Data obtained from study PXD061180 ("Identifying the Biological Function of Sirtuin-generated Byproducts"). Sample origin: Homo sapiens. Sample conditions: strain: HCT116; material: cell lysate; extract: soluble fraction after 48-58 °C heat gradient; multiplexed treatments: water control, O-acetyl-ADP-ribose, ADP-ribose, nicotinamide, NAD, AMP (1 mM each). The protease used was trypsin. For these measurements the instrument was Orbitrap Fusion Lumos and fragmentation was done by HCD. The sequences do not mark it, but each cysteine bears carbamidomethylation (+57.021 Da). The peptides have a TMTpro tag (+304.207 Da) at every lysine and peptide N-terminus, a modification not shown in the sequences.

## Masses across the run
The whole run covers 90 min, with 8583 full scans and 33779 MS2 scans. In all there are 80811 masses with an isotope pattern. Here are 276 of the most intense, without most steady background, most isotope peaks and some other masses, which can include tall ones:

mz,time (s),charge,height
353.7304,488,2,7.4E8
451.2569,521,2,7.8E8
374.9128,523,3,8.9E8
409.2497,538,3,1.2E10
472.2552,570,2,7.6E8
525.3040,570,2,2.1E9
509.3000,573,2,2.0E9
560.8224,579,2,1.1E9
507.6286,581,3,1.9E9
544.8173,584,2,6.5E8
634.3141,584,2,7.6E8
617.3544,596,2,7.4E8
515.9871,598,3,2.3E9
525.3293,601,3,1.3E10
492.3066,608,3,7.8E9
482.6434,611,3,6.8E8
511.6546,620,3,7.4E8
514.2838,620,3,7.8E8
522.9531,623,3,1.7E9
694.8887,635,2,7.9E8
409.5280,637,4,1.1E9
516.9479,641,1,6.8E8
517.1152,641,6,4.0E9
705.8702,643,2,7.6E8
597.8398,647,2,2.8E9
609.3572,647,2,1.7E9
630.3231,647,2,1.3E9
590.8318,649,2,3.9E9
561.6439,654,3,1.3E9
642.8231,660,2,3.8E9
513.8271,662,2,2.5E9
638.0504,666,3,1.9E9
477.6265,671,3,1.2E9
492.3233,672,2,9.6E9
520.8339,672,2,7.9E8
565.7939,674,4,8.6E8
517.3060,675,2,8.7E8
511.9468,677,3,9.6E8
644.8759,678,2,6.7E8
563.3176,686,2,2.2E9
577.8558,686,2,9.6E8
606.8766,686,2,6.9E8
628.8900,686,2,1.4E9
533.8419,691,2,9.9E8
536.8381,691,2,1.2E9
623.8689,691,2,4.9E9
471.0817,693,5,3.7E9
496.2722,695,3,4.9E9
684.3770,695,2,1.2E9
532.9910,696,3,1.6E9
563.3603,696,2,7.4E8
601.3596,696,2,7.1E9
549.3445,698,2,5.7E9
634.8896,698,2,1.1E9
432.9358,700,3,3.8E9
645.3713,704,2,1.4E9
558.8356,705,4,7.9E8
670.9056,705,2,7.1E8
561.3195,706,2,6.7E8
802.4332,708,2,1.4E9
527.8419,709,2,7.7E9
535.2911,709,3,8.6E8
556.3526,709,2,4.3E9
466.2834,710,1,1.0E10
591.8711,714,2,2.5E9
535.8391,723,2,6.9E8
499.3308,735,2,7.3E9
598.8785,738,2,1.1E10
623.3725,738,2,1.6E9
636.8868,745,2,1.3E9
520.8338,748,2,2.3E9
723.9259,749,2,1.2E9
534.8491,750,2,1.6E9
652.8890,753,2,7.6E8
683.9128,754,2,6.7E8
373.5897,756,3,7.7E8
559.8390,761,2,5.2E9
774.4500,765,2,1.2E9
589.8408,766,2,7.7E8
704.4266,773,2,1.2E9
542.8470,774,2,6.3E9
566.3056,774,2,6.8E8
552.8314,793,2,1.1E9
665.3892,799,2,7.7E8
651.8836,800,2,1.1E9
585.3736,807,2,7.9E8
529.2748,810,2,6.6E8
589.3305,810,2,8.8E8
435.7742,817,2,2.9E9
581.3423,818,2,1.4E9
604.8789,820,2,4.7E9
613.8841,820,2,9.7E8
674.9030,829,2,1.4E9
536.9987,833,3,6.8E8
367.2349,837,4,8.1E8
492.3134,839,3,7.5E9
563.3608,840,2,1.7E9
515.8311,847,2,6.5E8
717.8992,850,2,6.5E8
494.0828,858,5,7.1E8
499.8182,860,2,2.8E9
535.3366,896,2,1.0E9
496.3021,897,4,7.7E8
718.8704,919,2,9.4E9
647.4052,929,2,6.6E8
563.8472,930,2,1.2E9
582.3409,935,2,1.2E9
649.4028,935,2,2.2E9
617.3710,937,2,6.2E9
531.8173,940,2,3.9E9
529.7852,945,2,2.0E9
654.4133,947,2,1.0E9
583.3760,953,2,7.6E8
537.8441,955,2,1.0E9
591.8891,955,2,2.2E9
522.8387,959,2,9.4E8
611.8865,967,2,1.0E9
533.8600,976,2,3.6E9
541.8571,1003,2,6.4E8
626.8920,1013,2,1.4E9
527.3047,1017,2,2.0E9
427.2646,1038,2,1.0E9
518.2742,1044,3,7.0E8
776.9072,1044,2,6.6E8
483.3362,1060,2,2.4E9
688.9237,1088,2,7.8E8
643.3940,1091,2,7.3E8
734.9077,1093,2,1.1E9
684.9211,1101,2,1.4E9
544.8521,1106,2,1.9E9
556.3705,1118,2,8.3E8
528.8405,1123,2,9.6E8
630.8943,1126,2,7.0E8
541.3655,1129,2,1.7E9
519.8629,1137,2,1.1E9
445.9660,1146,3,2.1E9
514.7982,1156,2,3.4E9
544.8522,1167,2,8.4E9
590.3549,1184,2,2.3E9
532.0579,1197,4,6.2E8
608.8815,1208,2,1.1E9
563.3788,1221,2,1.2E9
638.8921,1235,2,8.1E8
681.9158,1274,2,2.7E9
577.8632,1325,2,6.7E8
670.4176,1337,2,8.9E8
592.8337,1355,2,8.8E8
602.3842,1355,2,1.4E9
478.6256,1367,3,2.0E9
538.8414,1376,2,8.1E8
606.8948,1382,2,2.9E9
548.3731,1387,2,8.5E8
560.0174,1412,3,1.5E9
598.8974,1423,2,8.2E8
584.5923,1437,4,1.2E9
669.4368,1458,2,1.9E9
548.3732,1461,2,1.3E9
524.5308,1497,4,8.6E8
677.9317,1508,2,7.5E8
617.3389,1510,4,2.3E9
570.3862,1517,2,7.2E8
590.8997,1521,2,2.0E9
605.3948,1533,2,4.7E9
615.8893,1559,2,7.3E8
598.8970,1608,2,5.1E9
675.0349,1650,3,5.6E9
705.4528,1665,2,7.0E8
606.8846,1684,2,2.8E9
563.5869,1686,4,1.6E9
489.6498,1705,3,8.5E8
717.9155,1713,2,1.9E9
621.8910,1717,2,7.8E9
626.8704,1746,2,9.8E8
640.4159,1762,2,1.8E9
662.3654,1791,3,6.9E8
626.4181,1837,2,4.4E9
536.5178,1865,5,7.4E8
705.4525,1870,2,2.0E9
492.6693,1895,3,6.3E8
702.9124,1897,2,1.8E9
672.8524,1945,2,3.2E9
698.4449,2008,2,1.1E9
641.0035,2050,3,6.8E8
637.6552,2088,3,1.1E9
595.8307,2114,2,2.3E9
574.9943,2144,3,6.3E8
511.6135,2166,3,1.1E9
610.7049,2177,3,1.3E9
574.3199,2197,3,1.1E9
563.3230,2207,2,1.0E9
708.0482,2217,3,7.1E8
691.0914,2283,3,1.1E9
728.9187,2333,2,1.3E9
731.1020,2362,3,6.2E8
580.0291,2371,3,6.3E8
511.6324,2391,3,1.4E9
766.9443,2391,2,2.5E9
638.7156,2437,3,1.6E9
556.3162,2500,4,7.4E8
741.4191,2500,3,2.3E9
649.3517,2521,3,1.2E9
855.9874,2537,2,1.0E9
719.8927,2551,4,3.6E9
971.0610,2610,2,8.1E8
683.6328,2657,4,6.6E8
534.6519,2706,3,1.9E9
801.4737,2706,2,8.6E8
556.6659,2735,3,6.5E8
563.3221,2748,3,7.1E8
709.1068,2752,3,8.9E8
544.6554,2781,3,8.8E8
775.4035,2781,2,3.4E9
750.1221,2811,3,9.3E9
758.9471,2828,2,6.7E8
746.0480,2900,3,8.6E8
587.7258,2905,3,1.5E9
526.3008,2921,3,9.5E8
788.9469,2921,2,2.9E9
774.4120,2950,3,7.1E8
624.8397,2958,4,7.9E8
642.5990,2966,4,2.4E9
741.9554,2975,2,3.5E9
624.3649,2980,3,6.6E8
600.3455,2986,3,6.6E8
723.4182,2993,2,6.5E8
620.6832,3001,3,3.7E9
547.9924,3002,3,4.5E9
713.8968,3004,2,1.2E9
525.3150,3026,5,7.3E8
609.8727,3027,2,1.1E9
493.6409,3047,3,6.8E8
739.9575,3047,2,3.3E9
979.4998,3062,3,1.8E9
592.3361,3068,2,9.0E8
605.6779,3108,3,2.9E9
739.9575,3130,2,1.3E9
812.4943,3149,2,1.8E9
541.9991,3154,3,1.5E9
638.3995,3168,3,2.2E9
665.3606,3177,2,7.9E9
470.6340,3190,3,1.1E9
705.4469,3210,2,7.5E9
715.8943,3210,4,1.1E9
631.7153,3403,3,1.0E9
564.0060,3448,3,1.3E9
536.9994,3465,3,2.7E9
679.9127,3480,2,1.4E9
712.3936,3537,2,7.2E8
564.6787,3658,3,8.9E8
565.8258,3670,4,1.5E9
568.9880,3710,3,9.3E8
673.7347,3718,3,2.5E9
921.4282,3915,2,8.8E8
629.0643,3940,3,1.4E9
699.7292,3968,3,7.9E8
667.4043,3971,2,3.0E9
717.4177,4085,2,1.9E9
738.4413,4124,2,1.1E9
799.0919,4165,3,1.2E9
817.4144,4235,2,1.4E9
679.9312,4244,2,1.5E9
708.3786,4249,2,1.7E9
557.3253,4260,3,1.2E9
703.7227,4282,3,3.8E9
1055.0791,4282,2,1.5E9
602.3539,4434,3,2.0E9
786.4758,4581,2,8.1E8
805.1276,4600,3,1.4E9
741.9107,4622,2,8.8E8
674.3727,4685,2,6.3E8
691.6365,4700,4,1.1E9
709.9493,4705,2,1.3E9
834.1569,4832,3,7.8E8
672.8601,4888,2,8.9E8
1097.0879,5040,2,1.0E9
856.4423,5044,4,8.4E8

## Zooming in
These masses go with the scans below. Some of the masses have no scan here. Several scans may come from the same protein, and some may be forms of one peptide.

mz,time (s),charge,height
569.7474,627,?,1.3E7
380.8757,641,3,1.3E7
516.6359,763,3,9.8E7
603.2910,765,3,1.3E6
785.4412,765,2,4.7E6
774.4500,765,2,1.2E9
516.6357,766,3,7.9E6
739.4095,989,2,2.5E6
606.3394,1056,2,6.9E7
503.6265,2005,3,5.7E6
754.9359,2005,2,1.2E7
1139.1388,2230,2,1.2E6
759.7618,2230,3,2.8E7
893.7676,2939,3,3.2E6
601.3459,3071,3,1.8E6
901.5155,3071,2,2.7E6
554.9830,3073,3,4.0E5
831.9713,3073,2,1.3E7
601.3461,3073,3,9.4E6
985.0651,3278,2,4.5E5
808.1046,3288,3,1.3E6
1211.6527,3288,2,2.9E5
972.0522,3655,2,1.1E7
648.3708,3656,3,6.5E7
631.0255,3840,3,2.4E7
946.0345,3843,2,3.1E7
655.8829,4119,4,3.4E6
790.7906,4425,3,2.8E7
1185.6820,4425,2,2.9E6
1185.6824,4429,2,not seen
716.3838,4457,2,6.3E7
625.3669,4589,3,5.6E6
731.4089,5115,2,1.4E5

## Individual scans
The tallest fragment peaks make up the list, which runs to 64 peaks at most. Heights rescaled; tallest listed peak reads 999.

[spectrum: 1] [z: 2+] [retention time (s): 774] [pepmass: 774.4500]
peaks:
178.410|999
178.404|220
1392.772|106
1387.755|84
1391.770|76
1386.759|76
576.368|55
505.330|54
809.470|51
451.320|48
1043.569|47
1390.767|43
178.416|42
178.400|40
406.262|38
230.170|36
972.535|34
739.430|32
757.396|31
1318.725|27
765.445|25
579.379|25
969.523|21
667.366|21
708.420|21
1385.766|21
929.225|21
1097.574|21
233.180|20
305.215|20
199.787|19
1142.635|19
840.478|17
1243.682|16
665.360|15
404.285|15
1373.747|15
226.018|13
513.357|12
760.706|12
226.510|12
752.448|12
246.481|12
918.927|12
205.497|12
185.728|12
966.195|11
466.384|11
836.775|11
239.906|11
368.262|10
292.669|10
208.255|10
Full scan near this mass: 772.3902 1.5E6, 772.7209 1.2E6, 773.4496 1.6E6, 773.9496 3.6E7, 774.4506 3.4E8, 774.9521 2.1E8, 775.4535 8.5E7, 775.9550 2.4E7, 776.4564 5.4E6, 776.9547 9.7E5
Peptide candidates:
1) TVAYTEQK, very strong, 99%
Labelled peaks: 576.37 (b3) | 505.33 (b2) | 809.47 (y4) | 451.32 (y1) | 1043.57 (y6) | 406.26 (b1) | 972.54 (y5) | 739.43 (b4) | 765.45 (parent-H2O++) | 579.38 (y2) | 969.52 (b6) | 708.42 (y3) | 1097.57 (b7) | 305.22 (whole tag) | 1142.64 (y7) | 840.48 (b5)

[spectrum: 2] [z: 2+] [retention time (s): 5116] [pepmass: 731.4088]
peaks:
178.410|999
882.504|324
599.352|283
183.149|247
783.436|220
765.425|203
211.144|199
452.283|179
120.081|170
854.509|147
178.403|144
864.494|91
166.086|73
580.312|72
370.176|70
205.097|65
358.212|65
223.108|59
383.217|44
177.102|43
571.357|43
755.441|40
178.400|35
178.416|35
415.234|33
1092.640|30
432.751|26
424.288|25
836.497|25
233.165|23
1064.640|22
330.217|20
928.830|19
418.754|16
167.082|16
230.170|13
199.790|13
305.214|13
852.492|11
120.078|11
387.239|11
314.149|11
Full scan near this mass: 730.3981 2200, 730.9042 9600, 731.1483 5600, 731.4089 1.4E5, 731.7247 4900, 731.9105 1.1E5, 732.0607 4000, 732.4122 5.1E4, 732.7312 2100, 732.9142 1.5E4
Peptide candidates:
1) FFPSVPLFGF, very strong, 99%
Labelled peaks: 882.50 (b5) | 599.35 (b2) | 183.15 (int(PL-CO)) | 783.44 (b4) | 765.43 (b4-H2O) | 211.14 (int(PL)) | 452.28 (b1) | 120.08 (imm F) | 854.51 (a5) | 864.49 (b5-H2O) | 166.09 (y1) | 580.31 (y5) | 370.18 (y3) | 205.10 (y2-H2O) | 358.21 (int(PLF)) | 223.11 (y2) | 571.36 (a2) | 755.44 (a4) | 415.23 (int(PLFG)) | 1092.64 (b7) | 424.29 (a1) | 1064.64 (a7) | 305.21 (whole tag)

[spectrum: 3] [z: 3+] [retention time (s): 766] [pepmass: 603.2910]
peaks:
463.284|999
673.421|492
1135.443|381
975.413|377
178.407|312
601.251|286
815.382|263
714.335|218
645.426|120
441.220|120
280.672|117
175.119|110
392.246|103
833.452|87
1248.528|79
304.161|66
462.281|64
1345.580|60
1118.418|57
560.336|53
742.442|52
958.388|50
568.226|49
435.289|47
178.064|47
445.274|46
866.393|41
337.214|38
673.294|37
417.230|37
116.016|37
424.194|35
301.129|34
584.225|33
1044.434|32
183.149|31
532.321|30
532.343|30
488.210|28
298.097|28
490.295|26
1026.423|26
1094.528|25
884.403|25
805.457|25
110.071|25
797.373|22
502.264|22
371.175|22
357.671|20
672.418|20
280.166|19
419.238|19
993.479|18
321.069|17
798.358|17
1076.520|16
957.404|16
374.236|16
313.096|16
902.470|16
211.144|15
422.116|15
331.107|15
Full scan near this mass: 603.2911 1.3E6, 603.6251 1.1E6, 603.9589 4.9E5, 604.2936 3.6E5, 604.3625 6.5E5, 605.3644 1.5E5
Peptide candidates:
1) SAPLCCTLCHER, very strong, 99%
Labelled peaks: 463.28 (b2) | 673.42 (b4) | 1135.44 (y8) | 975.41 (y7) | 601.25 (y4) | 815.38 (y6) | 714.34 (y5) | 645.43 (a4) | 441.22 (y3) | 175.12 (y1) | 392.25 (b1) | 833.45 (b5) | 1248.53 (y9) | 304.16 (y2) | 1345.58 (y10) | 1118.42 (y8-NH3) | 560.34 (b3) | 958.39 (y7-NH3) | 568.23 (y8++) | 435.29 (a2) | 445.27 (b2-H2O) | 673.29 (y10++) | 424.19 (y3-NH3) | 301.13 (y4++) | 584.23 (y4-NH3) | 183.15 (int(PL-CO)) | 532.34 (a3) | 488.21 (y7++) | 298.10 (int(CH)) | 1094.53 (b7) | 805.46 (a5) | 110.07 (imm H) | 797.37 (y6-H2O) | 371.18 (int(PLC)) | 357.67 (y5++) | 993.48 (b6) | 321.07 (int(CC)) | 798.36 (y6-NH3) | 1076.52 (b7-H2O) | 957.40 (y7-H2O) | 211.14 (int(PL)) | 422.12 (int(CCT))

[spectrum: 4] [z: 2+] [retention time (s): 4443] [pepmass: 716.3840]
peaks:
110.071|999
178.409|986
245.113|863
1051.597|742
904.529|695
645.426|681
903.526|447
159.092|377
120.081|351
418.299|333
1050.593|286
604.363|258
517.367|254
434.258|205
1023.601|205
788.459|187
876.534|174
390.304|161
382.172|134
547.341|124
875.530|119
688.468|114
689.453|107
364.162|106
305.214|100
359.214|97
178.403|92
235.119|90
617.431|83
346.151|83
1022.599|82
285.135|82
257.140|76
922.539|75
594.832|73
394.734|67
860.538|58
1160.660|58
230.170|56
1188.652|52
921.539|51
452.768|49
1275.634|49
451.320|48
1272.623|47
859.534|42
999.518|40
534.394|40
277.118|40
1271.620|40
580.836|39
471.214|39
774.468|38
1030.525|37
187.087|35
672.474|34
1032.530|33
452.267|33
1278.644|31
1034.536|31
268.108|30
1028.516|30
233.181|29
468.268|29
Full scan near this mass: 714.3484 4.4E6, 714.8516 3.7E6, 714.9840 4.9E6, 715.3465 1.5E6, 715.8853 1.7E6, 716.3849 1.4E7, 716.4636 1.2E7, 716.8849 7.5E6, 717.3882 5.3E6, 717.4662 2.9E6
Peptide candidates:
1) EIGLWFHPE, very strong, 98%
Labelled peaks: 110.07 (imm H) | 245.11 (y2) | 903.53 (b5) | 159.09 (imm W) | 120.08 (imm F) | 1050.59 (b6) | 604.36 (b3) | 434.26 (b1) | 382.17 (y3) | 547.34 (b2) | 875.53 (a5) | 364.16 (y3-H2O) | 305.21 (whole tag) | 1022.60 (a6) | 471.21 (int(WFH))

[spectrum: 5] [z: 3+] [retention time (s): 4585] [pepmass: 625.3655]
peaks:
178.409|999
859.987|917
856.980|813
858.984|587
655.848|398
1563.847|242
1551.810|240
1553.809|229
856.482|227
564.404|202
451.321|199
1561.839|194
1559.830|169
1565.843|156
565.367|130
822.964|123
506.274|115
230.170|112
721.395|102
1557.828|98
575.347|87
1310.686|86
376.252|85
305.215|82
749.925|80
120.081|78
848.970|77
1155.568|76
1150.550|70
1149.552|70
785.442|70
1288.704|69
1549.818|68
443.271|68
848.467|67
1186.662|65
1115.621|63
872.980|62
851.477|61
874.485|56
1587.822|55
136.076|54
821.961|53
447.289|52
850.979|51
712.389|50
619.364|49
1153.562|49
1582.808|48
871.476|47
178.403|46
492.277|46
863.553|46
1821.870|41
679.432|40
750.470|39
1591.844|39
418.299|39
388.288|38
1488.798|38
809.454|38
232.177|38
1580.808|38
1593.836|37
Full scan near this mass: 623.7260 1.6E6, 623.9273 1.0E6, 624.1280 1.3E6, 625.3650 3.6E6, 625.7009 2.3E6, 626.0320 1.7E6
Peptide candidates:
1) AAQLATEIADIK with a sodium ion in place of a proton (+21.982 Da) (unlocalised), weak, 40%
Labelled peaks: 564.40 (y2) | 451.32 (y1) | 575.35 (b3) | 1310.69 (b10) | 376.25 (b1) | 305.22 (whole tag) | 749.93 (y11++) | 1186.66 (y8) | 1115.62 (y7) | 447.29 (b2) | 619.36 (parent-H2O+++) | 863.55 (y5) | 679.43 (y3) | 750.47 (y4)

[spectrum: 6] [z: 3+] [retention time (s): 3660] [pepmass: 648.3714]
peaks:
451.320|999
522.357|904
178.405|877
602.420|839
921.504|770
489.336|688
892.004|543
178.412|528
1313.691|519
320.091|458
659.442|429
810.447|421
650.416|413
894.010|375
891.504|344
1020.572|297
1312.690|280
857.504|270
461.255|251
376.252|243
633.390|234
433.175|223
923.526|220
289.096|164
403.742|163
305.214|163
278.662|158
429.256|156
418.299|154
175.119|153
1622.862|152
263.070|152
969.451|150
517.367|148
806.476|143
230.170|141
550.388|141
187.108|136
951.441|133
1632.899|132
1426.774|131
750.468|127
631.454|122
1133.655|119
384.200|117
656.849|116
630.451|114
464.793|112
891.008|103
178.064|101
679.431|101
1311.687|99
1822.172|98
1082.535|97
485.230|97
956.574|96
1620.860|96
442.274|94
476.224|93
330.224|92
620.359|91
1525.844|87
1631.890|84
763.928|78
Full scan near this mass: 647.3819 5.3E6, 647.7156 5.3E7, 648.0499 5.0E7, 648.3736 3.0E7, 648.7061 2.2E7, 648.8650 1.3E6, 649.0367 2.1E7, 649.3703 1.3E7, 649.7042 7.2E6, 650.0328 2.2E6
Peptide candidates:
1) AILGM[Oxidation]DVLCQAK, very strong, 99%
Labelled peaks: 451.32 (y1) | 522.36 (y2) | 602.42 (b3) | 921.50 (b6) | 489.34 (b2) | 320.09 (int(GM[Oxidation]D)) | 659.44 (b4) | 810.45 (y4) | 650.42 (y3) | 1020.57 (b7) | 857.50 (b6-CH4SO) | 376.25 (b1) | 633.39 (y3-NH3) | 433.18 (int(LGM[Oxidation]D)) | 923.53 (y5) | 289.10 (int(CQ)) | 305.21 (whole tag) | 263.07 (int(M[Oxidation]D)) | 806.48 (b5) | 1133.66 (b8) | 956.57 (b7-CH4SO)

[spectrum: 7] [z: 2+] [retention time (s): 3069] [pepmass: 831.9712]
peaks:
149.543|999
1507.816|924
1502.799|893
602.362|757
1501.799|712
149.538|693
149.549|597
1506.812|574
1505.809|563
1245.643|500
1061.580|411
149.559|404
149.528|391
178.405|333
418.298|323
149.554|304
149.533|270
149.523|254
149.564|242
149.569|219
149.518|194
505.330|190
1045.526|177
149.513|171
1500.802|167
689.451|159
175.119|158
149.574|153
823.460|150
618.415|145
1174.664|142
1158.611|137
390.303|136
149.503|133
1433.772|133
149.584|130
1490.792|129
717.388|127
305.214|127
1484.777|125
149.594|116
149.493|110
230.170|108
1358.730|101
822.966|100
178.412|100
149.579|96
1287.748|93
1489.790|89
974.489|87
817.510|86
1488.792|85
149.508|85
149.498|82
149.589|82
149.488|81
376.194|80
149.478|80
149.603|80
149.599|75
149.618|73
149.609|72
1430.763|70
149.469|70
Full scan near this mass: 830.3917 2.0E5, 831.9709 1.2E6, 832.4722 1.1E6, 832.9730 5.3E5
Peptide candidates:
1) LSLAQEDLISNR, very strong, 99%
Labelled peaks: 602.36 (y5) | 1245.64 (y11) | 1061.58 (b7) | 418.30 (b1) | 505.33 (b2) | 1045.53 (y9) | 689.45 (b4) | 175.12 (y1) | 823.46 (parent-NH3++) | 618.42 (b3) | 1174.66 (b8) | 1158.61 (y10) | 390.30 (a1) | 717.39 (y6) | 305.21 (whole tag) | 822.97 (parent-H2O++) | 1287.75 (b9) | 974.49 (y8) | 817.51 (b5) | 376.19 (y3)

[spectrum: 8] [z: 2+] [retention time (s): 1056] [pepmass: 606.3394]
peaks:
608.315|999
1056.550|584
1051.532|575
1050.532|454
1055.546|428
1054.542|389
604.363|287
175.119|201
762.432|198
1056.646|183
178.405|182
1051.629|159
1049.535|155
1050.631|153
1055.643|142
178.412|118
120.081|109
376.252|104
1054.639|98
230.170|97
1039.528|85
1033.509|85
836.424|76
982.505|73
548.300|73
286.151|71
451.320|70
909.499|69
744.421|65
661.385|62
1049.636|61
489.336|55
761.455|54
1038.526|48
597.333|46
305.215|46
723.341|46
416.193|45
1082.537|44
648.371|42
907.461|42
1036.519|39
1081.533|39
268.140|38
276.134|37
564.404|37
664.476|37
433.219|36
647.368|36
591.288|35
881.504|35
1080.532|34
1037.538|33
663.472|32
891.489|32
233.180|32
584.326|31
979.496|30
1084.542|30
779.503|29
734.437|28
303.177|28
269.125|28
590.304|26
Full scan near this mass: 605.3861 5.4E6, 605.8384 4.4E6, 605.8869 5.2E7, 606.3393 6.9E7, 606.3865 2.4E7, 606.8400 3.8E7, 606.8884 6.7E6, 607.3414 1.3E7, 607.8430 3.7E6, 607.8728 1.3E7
Peptide candidates:
1) ALDGTFQR, very strong, 99%
Labelled peaks: 608.32 (y5) | 604.36 (b3) | 175.12 (y1) | 762.43 (b5) | 120.08 (imm F) | 376.25 (b1) | 836.42 (y7) | 286.15 (y2-NH3) | 909.50 (b6) | 744.42 (b5-H2O) | 661.39 (b4) | 489.34 (b2) | 597.33 (parent-H2O++) | 305.22 (whole tag) | 723.34 (y6) | 433.22 (y3-NH3) | 591.29 (y5-NH3) | 881.50 (a6) | 891.49 (b6-H2O) | 734.44 (a5) | 303.18 (y2) | 590.30 (y5-H2O)

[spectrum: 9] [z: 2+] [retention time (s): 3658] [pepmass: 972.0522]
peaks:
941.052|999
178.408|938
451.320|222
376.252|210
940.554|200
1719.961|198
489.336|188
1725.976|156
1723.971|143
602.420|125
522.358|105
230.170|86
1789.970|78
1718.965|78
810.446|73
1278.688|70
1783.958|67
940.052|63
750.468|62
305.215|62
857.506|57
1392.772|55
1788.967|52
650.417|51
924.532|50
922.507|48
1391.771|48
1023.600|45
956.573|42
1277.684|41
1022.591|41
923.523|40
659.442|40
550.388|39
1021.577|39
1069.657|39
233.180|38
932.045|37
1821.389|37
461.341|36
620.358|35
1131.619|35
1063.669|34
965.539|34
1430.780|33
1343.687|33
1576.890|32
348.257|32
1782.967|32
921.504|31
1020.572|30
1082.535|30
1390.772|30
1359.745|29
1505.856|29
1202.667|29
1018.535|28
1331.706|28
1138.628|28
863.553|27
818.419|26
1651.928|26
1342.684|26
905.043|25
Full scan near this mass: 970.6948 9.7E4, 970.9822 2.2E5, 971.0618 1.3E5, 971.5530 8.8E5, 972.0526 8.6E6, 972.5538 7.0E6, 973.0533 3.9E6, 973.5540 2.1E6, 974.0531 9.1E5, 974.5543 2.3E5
The same neutral mass as scan 6, in a different charge state and at about the same time. Recurring here: scan 6's b4, b6, b7, y1, y2, y3, y4 and y5.
Peptide candidates:
1) AILGM[Oxidation]DVLCQAK, very strong, 99%
Labelled peaks: 451.32 (y1) | 376.25 (b1) | 489.34 (b2) | 602.42 (b3) | 522.36 (y2) | 810.45 (y4) | 940.05 (parent-CH4SO++) | 305.22 (whole tag) | 857.51 (b6-CH4SO) | 1392.77 (y10-CH4SO 2nd isotope) | 650.42 (y3) | 1391.77 (y10-CH4SO isotope) | 1023.60 (y6 isotope) | 956.57 (b7-CH4SO) | 1277.68 (y9-CH4SO) | 1022.59 (y6) | 923.52 (y5) | 659.44 (b4) | 1069.66 (b8-CH4SO) | 461.34 (a2) | 348.26 (a1) | 921.50 (b6) | 1020.57 (b7) | 1390.77 (y10-CH4SO)

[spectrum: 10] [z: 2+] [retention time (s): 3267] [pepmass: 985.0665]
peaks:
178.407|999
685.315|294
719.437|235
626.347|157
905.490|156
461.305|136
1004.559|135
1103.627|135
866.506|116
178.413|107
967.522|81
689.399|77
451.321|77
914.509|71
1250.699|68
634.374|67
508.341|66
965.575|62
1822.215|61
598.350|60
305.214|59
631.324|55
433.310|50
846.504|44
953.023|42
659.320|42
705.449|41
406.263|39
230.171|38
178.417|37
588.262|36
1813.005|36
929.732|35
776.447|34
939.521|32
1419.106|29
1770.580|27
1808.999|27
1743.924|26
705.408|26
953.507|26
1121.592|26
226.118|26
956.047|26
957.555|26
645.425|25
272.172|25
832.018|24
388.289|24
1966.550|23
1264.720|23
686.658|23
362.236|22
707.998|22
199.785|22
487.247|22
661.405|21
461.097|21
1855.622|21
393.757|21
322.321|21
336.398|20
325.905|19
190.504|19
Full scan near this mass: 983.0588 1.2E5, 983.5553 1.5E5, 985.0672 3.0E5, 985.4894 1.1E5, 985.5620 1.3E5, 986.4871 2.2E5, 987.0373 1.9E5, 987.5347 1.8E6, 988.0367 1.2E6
Peptide candidates:
1) TVEAAEVVFPNGK, very strong, 99%
Labelled peaks: 719.44 (y4) | 905.49 (b6) | 1004.56 (b7) | 1103.63 (b8) | 866.51 (y5) | 451.32 (y1) | 1250.70 (b9) | 634.37 (b3) | 508.34 (y2) | 965.58 (y6) | 305.21 (whole tag) | 433.31 (y1-H2O) | 406.26 (b1) | 776.45 (b5) | 705.41 (b4) | 1264.72 (y9)

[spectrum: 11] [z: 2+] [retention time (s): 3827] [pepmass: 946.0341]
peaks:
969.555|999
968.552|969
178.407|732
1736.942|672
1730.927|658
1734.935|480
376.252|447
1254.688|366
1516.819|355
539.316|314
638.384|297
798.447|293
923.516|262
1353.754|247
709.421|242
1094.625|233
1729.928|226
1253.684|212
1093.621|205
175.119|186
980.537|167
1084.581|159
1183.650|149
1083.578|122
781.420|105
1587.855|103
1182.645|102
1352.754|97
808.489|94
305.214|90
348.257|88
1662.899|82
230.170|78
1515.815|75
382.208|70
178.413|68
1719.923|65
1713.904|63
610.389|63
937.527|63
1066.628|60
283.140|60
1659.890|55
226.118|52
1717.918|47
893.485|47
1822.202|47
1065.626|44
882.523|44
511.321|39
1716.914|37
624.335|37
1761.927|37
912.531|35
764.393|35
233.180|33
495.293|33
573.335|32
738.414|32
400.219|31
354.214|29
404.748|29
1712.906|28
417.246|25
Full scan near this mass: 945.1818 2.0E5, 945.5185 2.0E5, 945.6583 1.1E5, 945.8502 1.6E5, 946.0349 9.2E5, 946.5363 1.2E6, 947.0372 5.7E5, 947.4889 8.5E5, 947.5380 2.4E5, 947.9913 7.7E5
Peptide candidates:
1) AYVAVDGIPQGVLER, very strong, 99%
Labelled peaks: 969.56 (y9 isotope) | 968.55 (y9) | 376.25 (b1) | 539.32 (b2) | 638.38 (b3) | 798.45 (y7) | 923.52 (b6) | 709.42 (b4) | 1094.63 (b8 isotope) | 1253.68 (y12) | 1093.62 (b8) | 175.12 (y1) | 980.54 (b7) | 1084.58 (y10 isotope) | 1183.65 (y11 isotope) | 1083.58 (y10) | 781.42 (y7-NH3) | 1182.65 (y11) | 1352.75 (y13) | 808.49 (b5) | 305.21 (whole tag) | 348.26 (a1) | 1515.82 (y14) | 382.21 (int(PQGV)) | 610.39 (a3) | 937.53 (parent-NH3++) | 283.14 (int(PQG)) | 226.12 (int(PQ)) | 1065.63 (a8) | 511.32 (a2) | 624.34 (int(PQGVLE)) | 495.29 (int(PQGVL)) | 573.34 (y5) | 400.22 (y3-NH3) | 417.25 (y3)

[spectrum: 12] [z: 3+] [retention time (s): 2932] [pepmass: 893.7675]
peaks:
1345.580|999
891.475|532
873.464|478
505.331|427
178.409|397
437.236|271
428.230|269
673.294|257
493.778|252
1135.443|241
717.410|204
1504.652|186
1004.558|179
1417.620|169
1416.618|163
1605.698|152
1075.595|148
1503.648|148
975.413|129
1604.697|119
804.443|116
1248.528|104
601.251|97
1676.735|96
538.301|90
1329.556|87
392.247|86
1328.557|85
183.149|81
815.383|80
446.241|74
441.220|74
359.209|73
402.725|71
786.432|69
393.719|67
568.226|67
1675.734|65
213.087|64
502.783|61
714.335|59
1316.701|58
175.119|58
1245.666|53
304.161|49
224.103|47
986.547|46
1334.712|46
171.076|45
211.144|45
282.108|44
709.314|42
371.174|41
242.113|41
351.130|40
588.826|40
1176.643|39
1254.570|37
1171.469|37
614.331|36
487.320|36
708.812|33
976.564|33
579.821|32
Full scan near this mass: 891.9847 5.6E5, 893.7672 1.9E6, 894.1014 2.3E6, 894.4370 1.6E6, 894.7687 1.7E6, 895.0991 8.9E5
Compared with scan 3, the neutral mass is about 871.43 Da heavier. Recurring here: that scan's y5, y6, y7, y8, y8++, y9, y10 and y10++. Shifted by that mass: that scan's b2 to 1334.71 (b11 here).
Peptide candidates:
1) SLPDSSLATSAPLCCTLCHER, very strong, 99%
Labelled peaks: 1345.58 (y10) | 891.48 (b6) | 873.46 (b6-H2O) | 505.33 (b2) | 673.29 (y10++) | 1135.44 (y8) | 717.41 (b4) | 1504.65 (y12 isotope) | 1004.56 (b7) | 1417.62 (y11 isotope) | 1416.62 (y11) | 1605.70 (y13 isotope) | 1075.60 (b8) | 1503.65 (y12) | 975.41 (y7) | 1604.70 (y13) | 804.44 (b5) | 1248.53 (y9) | 601.25 (y4) | 1676.74 (y14 isotope) | 1329.56 (y10-NH3 isotope) | 392.25 (b1) | 1328.56 (y10-NH3) | 183.15 (int(LP-CO)) | 815.38 (y6) | 441.22 (y3) | 786.43 (b5-H2O) | 568.23 (y8++) | 1675.73 (y14) | 213.09 (int(PD)) | 714.34 (y5) | 1316.70 (b11-H2O) | 175.12 (y1) | 1245.67 (b10-H2O) | 304.16 (y2) | 986.55 (b7-H2O) | 1334.71 (b11) | 211.14 (int(LP)) | 709.31 (y11++ isotope) | 371.17 (int(PLC)) | 1176.64 (b9) | 487.32 (b2-H2O) | 708.81 (y11++) | 976.56 (a7)

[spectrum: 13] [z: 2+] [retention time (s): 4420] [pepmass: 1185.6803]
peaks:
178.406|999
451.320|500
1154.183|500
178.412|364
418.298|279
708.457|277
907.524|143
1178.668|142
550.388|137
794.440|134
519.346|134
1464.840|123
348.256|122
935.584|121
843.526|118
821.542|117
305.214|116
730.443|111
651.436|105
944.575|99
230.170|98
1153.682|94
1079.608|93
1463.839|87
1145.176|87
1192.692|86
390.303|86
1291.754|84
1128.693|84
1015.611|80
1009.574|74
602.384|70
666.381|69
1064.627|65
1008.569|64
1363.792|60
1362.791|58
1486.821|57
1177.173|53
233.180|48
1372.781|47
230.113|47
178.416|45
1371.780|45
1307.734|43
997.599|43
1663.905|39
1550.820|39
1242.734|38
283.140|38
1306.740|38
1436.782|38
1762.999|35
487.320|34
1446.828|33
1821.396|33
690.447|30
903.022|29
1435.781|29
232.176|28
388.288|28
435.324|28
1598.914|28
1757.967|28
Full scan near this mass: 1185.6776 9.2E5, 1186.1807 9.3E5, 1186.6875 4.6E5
Peptide candidates:
1) LTM[Oxidation]QITALNENLGTVK, very strong, 99%
Labelled peaks: 451.32 (y1) | 418.30 (b1) | 708.46 (y4) | 907.52 (b5) | 1178.67 (y8) | 550.39 (y2) | 794.44 (b4) | 519.35 (b2) | 1464.84 (y11 isotope) | 935.58 (y6) | 843.53 (b5-CH4SO) | 821.54 (y5) | 305.21 (whole tag) | 730.44 (b4-CH4SO) | 651.44 (y3) | 944.58 (b6-CH4SO) | 1153.68 (parent-CH4SO++) | 1079.61 (b7) | 1463.84 (y11) | 1192.69 (b8) | 390.30 (a1) | 1291.75 (y9) | 1128.69 (b8-CH4SO) | 1015.61 (b7-CH4SO) | 1009.57 (b6 isotope) | 602.38 (b3-CH4SO) | 666.38 (b3) | 1064.63 (y7) | 1008.57 (b6) | 1363.79 (y10 isotope) | 1362.79 (y10) | 1177.17 (parent-NH3++) | 1372.78 (b10-CH4SO isotope) | 1371.78 (b10-CH4SO) | 1307.73 (b9 isotope) | 1242.73 (b9-CH4SO) | 1306.74 (b9) | 1436.78 (b10 isotope) | 690.45 (y4-H2O) | 1435.78 (b10) | 1598.91 (b12-CH4SO)

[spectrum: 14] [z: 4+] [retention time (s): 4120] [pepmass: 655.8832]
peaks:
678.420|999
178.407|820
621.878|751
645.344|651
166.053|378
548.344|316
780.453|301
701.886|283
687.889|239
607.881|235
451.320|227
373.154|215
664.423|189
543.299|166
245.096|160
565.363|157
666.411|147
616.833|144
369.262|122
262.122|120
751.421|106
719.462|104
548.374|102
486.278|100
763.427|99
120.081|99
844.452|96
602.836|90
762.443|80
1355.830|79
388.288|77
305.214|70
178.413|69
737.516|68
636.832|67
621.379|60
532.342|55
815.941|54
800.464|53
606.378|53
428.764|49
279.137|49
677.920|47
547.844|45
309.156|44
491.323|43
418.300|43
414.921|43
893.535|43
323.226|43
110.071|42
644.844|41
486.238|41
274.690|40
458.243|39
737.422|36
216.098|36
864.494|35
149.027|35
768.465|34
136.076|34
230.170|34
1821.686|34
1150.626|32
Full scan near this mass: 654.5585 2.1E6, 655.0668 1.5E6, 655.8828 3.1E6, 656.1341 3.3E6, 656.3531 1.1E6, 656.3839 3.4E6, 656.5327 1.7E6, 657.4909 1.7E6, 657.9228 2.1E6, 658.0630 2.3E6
Peptide candidates:
1) KPFNFLPM[Oxidation]QINTNK, very strong, 99%
Labelled peaks: 678.42 (b6++) | 621.88 (b5++) | 548.34 (b4++) | 780.45 (y4) | 451.32 (y1) | 373.15 (int(PM[Oxidation]Q)) | 565.36 (y2) | 666.41 (y3) | 369.26 (b1++) | 763.43 (y10++) | 120.08 (imm F) | 762.44 (y4-H2O) | 1355.83 (b6) | 305.21 (whole tag) | 737.52 (b1) | 800.46 (b8++) | 491.32 (b3++) | 893.54 (y5) | 486.24 (int(LPM[Oxidation]Q)) | 864.49 (b9++) | 1150.63 (y7-H2O)

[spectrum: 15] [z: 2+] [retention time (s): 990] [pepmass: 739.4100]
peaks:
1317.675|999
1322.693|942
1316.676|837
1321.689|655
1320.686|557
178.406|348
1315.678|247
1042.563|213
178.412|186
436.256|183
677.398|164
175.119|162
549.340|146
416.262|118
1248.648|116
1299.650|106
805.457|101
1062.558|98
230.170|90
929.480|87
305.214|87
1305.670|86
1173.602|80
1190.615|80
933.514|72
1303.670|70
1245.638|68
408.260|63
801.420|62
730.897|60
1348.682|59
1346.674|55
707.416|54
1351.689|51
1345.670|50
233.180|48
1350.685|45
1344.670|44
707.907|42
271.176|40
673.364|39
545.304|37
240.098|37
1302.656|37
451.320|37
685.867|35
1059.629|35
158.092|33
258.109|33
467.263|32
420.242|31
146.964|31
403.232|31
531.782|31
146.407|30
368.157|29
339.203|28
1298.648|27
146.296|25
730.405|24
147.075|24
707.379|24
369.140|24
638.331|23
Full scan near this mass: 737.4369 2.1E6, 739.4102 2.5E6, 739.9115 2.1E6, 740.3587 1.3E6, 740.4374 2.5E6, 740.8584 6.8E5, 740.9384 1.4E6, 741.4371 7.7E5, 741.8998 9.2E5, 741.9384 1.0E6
Peptide candidates:
1) MLQQQEQLR, very strong, 99%
Labelled peaks: 1042.56 (y8) | 436.26 (b1) | 677.40 (b3) | 175.12 (y1) | 549.34 (b2) | 416.26 (y3) | 805.46 (b4) | 1062.56 (b6) | 929.48 (y7) | 305.21 (whole tag) | 1190.62 (b7) | 933.51 (b5) | 408.26 (a1) | 801.42 (y6) | 730.90 (parent-NH3++) | 271.18 (y2-NH3) | 673.36 (y5) | 545.30 (y4) | 158.09 (y1-NH3) | 730.41 (parent-H2O++)

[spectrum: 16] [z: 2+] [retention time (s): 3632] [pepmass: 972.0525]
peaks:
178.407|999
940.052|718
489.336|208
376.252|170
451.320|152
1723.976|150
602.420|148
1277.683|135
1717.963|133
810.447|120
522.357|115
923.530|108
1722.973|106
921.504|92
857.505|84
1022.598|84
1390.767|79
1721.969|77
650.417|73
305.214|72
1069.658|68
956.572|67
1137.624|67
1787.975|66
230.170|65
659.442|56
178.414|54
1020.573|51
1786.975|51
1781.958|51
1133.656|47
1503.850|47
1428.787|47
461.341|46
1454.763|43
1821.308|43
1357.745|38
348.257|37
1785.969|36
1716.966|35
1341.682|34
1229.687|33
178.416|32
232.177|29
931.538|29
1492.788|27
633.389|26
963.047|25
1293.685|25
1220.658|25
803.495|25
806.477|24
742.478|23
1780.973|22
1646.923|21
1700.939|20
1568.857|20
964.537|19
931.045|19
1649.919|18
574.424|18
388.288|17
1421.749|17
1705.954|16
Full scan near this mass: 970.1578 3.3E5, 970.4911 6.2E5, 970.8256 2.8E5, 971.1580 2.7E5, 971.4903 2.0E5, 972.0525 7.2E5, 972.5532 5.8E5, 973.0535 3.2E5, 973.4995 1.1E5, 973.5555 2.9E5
Same precursor as scan 9 and at about the same time. Recurring here: scan 9's b6, b7, y1, y2, y3, y4, y5 and y6.
Peptide candidates:
1) AILGM[Oxidation]DVLCQAK, very strong, 99%
Labelled peaks: 940.05 (parent-CH4SO++) | 489.34 (b2) | 376.25 (b1) | 451.32 (y1) | 602.42 (b3) | 1277.68 (y9-CH4SO) | 810.45 (y4) | 522.36 (y2) | 923.53 (y5) | 921.50 (b6) | 857.51 (b6-CH4SO) | 1022.60 (y6) | 1390.77 (y10-CH4SO) | 650.42 (y3) | 305.21 (whole tag) | 1069.66 (b8-CH4SO) | 956.57 (b7-CH4SO) | 1137.62 (y7) | 659.44 (b4) | 1020.57 (b7) | 1133.66 (b8) | 1503.85 (y11-CH4SO) | 1428.79 (b11-CH4SO) | 461.34 (a2) | 1454.76 (y10) | 1357.75 (b10-CH4SO) | 348.26 (a1) | 1341.68 (y9) | 1229.69 (b9-CH4SO) | 1492.79 (b11) | 633.39 (y3-NH3) | 963.05 (parent-H2O++) | 1293.69 (b9) | 1220.66 (y8-CH4SO) | 806.48 (b5) | 742.48 (b5-CH4SO) | 574.42 (a3) | 1421.75 (b10)

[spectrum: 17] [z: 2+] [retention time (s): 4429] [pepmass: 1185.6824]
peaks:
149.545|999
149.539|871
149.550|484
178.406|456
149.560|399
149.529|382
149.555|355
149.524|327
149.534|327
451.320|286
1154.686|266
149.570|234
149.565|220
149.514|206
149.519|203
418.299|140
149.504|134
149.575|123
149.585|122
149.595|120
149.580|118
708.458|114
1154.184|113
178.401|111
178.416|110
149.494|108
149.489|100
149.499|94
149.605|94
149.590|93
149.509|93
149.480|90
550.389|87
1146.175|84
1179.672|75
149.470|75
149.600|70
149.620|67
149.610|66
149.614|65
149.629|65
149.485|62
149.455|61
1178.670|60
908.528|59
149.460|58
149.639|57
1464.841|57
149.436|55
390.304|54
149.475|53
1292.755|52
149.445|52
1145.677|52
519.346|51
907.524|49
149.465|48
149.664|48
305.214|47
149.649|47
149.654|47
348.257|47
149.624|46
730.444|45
The same precursor as scan 13 and at about the same time. The peaks in common include scan 13's b1, b2, b5, y1, y2, y4 and y8.
Peptide candidates:
1) LTM[Oxidation]QITALNENLGTVK, strong, 90%
Labelled peaks: 451.32 (y1) | 418.30 (b1) | 708.46 (y4) | 550.39 (y2) | 1179.67 (y8 isotope) | 1178.67 (y8) | 390.30 (a1) | 519.35 (b2) | 907.52 (b5) | 305.21 (whole tag) | 730.44 (b4-CH4SO)

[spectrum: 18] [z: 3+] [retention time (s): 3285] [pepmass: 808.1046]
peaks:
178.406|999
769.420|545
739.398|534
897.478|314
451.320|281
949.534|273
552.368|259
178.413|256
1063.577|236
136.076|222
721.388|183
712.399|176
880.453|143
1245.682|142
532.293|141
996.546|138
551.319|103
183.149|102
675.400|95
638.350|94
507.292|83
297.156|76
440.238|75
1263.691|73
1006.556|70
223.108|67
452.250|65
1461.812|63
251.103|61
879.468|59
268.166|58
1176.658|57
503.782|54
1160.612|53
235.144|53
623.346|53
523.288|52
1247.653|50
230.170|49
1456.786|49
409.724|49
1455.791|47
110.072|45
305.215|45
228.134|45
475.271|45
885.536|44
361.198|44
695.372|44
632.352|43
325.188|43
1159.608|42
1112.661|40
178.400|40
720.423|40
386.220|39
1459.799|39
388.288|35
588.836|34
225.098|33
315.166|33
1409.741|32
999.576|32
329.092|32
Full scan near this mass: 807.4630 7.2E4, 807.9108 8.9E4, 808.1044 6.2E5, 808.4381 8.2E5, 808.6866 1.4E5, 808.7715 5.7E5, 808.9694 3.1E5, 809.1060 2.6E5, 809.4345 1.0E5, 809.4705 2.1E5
Peptide candidates:
1) M[Oxidation]VSTPIGGLSYVQGCTK, very strong, 99%
Labelled peaks: 769.42 (y4) | 739.40 (b4) | 897.48 (y5) | 451.32 (y1) | 949.53 (b6) | 552.37 (y2) | 1063.58 (b8) | 136.08 (imm Y) | 721.39 (b4-H2O) | 712.40 (y3) | 880.45 (y5-NH3) | 1245.68 (b10-H2O) | 996.55 (y6) | 551.32 (b2) | 675.40 (b4-CH4SO) | 638.35 (b3) | 440.24 (y5-H2O++) | 1263.69 (b10) | 1006.56 (b7) | 223.11 (int(SY-CO)) | 452.25 (b1) | 251.10 (int(SY)) | 879.47 (y5-H2O) | 268.17 (int(PIG)) | 1176.66 (b9) | 1160.61 (y7 isotope) | 305.22 (whole tag) | 228.13 (int(VQ)) | 885.54 (b6-CH4SO) | 695.37 (y3-NH3) | 325.19 (int(PIGG)) | 1159.61 (y7) | 1112.66 (b9-CH4SO) | 315.17 (int(GGLS)) | 999.58 (b8-CH4SO)

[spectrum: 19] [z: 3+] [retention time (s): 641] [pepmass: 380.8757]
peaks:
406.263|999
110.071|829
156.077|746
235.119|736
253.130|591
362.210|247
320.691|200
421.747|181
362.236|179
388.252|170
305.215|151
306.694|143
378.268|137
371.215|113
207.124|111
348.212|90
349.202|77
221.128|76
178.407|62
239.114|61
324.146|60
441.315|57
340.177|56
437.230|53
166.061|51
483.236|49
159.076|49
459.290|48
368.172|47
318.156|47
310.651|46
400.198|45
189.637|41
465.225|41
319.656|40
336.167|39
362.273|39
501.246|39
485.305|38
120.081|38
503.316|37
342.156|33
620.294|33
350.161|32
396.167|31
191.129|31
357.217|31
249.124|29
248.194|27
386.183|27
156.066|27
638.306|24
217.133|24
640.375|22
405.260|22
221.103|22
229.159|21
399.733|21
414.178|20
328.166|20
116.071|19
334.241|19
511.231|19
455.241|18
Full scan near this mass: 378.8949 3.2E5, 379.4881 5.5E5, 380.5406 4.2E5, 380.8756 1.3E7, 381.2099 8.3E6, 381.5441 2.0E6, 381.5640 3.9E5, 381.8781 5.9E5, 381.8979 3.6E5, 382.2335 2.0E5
Peptide candidates:
1) TPHTFPH, very strong, 99%
Labelled peaks: 406.26 (b1) | 110.07 (imm H) | 156.08 (y1) | 235.12 (y2-H2O) | 253.13 (y2) | 362.21 (b4-H2O++) | 320.69 (b3++) | 305.22 (whole tag) | 378.27 (a1) | 371.22 (b4++) | 221.13 (int(TF-CO)) | 239.11 (int(HT)) | 483.24 (y4-H2O) | 368.17 (int(HTF-H2O)) | 318.16 (int(PHT-H2O)) | 310.65 (y5-H2O++) | 400.20 (y3) | 319.66 (y5++) | 336.17 (int(PHT)) | 501.25 (y4) | 485.31 (b2-H2O) | 120.08 (imm F) | 503.32 (b2) | 620.29 (y5-H2O) | 249.12 (int(TF)) | 386.18 (int(HTF)) | 638.31 (y5) | 640.38 (b3) | 221.10 (int(HT-H2O))

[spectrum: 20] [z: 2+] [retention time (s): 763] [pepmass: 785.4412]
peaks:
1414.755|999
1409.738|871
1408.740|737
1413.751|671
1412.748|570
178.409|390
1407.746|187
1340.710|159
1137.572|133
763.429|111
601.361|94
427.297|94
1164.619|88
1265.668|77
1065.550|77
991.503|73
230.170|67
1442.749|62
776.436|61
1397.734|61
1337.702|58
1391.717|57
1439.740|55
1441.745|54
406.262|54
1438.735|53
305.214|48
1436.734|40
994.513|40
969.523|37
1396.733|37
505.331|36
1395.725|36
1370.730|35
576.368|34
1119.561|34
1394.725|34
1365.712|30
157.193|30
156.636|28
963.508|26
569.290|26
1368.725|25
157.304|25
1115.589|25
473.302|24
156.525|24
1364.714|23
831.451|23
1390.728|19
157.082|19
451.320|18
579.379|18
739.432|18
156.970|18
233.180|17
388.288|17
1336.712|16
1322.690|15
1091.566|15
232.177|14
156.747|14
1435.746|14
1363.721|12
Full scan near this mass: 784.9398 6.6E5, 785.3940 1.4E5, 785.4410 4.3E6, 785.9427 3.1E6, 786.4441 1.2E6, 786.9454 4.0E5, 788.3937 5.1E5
Peptide candidates:
1) TVAYTEQK plus a sodium ion in place of a proton (+21.982 Da), site not determined, weak, 40%
Labelled peaks: 1164.62 (y7) | 1065.55 (y6) | 991.50 (b6) | 776.44 (parent-H2O++) | 406.26 (b1) | 305.21 (whole tag) | 994.51 (y5) | 505.33 (b2) | 576.37 (b3) | 1119.56 (b7) | 963.51 (a6) | 831.45 (y4) | 451.32 (y1) | 579.38 (y2) | 739.43 (b4) | 1091.57 (a7)

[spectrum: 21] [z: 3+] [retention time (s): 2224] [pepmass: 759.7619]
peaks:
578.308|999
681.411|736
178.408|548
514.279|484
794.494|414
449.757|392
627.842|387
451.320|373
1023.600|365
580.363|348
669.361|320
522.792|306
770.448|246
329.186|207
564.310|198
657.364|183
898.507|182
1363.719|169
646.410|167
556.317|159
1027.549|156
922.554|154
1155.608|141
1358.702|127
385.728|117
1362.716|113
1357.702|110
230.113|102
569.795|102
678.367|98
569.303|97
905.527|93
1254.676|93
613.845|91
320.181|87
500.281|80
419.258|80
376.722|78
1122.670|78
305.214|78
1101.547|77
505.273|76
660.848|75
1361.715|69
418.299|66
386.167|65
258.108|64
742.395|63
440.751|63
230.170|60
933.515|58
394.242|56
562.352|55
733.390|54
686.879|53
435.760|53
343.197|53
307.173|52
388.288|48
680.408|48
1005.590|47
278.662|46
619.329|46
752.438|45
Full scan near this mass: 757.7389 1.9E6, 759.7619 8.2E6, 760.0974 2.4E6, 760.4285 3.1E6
Peptide candidates:
1) NHTLQEQVTQLTEK, very strong, 99%
Labelled peaks: 578.31 (b7++) | 681.41 (y3) | 514.28 (b6++) | 794.49 (y4) | 449.76 (b5++) | 627.84 (b8++) | 451.32 (y1) | 1023.60 (y6) | 580.36 (y2) | 669.36 (b9-H2O++) | 770.45 (b4) | 329.19 (b3++) | 657.36 (b3) | 898.51 (b5) | 556.32 (b2) | 1027.55 (b6) | 922.55 (y5) | 1155.61 (b7) | 385.73 (b4++) | 230.11 (int(TQ)) | 569.80 (b7-NH3++) | 678.37 (b9++) | 569.30 (b7-H2O++) | 905.53 (y5-NH3) | 1254.68 (b8) | 320.18 (b3-H2O++) | 419.26 (b1) | 376.72 (b4-H2O++) | 1122.67 (y7) | 305.21 (whole tag) | 505.27 (b6-H2O++) | 386.17 (int(QEQ)) | 258.11 (int(QE)) | 742.40 (b10++) | 440.75 (b5-H2O++) | 562.35 (y2-H2O) | 733.39 (b10-H2O++) | 343.20 (int(TLQ)) | 1005.59 (y6-H2O) | 278.66 (b2++) | 619.33 (b8-NH3++) | 752.44 (b4-H2O)

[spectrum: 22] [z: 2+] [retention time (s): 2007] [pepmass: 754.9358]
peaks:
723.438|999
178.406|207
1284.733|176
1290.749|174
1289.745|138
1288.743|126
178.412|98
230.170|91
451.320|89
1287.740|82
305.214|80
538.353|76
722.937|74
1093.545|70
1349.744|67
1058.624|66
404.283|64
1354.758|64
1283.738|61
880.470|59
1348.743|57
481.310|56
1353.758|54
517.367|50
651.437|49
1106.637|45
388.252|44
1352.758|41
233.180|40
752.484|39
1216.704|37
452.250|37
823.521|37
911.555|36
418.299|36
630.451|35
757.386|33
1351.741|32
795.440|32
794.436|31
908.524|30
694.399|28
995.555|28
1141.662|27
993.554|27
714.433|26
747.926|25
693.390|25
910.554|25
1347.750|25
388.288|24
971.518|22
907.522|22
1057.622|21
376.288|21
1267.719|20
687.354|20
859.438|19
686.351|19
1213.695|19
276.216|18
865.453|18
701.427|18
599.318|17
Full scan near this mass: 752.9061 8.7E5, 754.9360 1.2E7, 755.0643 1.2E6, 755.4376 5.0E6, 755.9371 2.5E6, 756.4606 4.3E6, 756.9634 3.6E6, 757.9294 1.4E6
Peptide candidates:
1) M[Oxidation]FSATLSK, strong, 90%
Labelled peaks: 451.32 (y1) | 305.21 (whole tag) | 538.35 (y2) | 722.94 (parent-CH4SO++) | 651.44 (y3) | 752.48 (y4) | 452.25 (b1) | 823.52 (y5) | 757.39 (b4) | 795.44 (b5-CH4SO isotope) | 794.44 (b5-CH4SO) | 693.39 (b4-CH4SO) | 910.55 (y6) | 971.52 (b6) | 907.52 (b6-CH4SO) | 1057.62 (y7) | 686.35 (b3) | 599.32 (b2)

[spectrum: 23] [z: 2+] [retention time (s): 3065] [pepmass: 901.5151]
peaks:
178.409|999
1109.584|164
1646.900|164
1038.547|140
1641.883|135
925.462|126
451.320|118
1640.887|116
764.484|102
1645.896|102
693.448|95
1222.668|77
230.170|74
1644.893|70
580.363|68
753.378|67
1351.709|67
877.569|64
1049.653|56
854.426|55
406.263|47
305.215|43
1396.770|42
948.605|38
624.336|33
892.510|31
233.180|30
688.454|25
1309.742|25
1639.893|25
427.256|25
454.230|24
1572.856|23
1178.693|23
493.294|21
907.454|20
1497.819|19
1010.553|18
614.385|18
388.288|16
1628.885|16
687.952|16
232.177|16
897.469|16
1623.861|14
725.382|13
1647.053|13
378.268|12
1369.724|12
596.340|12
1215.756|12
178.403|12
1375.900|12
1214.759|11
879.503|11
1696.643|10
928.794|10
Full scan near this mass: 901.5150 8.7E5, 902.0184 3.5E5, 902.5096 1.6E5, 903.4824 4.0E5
Peptide candidates:
1) TSMETALALEK, very strong, 99%
Labelled peaks: 1109.58 (b8) | 1038.55 (b7) | 925.46 (b6) | 451.32 (y1) | 764.48 (y4) | 693.45 (y3) | 1222.67 (b9) | 580.36 (y2) | 753.38 (b4) | 1351.71 (b10) | 877.57 (y5) | 1049.65 (y7) | 854.43 (b5) | 406.26 (b1) | 305.22 (whole tag) | 1396.77 (y10) | 948.61 (y6) | 624.34 (b3) | 892.51 (parent-H2O++) | 1309.74 (y9) | 427.26 (int(LALE)) | 1178.69 (y8) | 493.29 (b2) | 907.45 (b6-H2O) | 1010.55 (a7) | 897.47 (a6) | 725.38 (a4) | 378.27 (a1) | 596.34 (a3)

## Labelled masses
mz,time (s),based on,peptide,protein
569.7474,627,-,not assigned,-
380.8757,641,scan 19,TPHTFPH,PCM1
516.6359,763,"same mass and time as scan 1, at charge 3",TVAYTEQK,PDIA3
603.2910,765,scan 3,SAPLCCTLCHER,IRF2BP2
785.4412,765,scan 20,"TVAYTEQK, carrying a sodium ion in place of a proton (+21.982 Da) at an undetermined site (only a guess)","PDIA3, if the peptide is right"
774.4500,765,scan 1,TVAYTEQK,PDIA3
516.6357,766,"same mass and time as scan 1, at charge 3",TVAYTEQK,PDIA3
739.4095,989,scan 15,MLQQQEQLR,PCM1
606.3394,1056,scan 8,ALDGTFQR,TK1
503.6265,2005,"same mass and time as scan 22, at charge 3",M[Oxidation]FSATLSK,DDX39A (or a close relative)
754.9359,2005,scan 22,M[Oxidation]FSATLSK,DDX39A (or a close relative)
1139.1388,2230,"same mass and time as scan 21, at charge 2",NHTLQEQVTQLTEK,EEA1
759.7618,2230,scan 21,NHTLQEQVTQLTEK,EEA1
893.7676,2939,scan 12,SLPDSSLATSAPLCCTLCHER,IRF2BP2
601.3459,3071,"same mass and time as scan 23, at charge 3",TSMETALALEK,FBXO22
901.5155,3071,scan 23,TSMETALALEK,FBXO22
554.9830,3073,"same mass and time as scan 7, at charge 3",LSLAQEDLISNR,EEA1
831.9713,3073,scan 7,LSLAQEDLISNR,EEA1
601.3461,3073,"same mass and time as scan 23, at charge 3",TSMETALALEK,FBXO22
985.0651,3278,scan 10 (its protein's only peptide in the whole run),TVEAAEVVFPNGK,FARSB (rests on one peptide)
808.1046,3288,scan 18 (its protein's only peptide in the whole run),M[Oxidation]VSTPIGGLSYVQGCTK,ACSF2 (rests on one peptide)
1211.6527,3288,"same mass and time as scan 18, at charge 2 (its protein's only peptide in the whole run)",M[Oxidation]VSTPIGGLSYVQGCTK,ACSF2 (rests on one peptide)
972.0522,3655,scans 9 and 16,AILGM[Oxidation]DVLCQAK,DDX39A (or a close relative)
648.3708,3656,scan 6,AILGM[Oxidation]DVLCQAK,DDX39A (or a close relative)
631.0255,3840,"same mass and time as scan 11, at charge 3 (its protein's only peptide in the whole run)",AYVAVDGIPQGVLER,GLB1 (rests on one peptide)
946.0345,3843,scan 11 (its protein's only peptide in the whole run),AYVAVDGIPQGVLER,GLB1 (rests on one peptide)
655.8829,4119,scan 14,KPFNFLPM[Oxidation]QINTNK,PCM1
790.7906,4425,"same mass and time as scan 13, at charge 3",LTM[Oxidation]QITALNENLGTVK,EEA1
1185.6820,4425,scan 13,LTM[Oxidation]QITALNENLGTVK,EEA1
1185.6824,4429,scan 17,LTM[Oxidation]QITALNENLGTVK,EEA1
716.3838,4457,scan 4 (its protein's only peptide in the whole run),EIGLWFHPE,NME1 (rests on one peptide)
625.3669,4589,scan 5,AAQLATEIADIK with a sodium ion in place of a proton (+21.982 Da); the site is not settled (only a guess),"EEA1, if the peptide is right"
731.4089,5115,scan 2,FFPSVPLFGF,FBXO22

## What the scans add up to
- Scans 2 and 23: 2 peptides of F-box only protein 22 (FBXO22, Q8NEZ5). These scans cover residues 127-137 and 348-357 of its 403 residues.
- Scans 3 and 12: 2 peptides of Interferon regulatory factor 2-binding protein 2 (IRF2BP2, Q7Z5L9). These scans cover residues 492-512 of its 587 residues.
- Scans 6, 9, 16 and 22: 2 peptides of ATP-dependent RNA helicase DDX39A (DDX39A, O00148). These scans cover residues 78-89 and 225-232 of its 427 residues. Each could also come from a close relative.
- Scans 7, 13, 17 and 21: 3 peptides of Early endosome antigen 1 (EEA1, Q15075). These scans cover residues 570-583, 1056-1067 and 1239-1254 of its 1411 residues. Scan 5 may belong here too.
- Scans 14, 15 and 19: 3 peptides of Pericentriolar material 1 protein (PCM1, Q15154). These scans cover residues 79-85, 139-152 and 286-294 of its 2024 residues.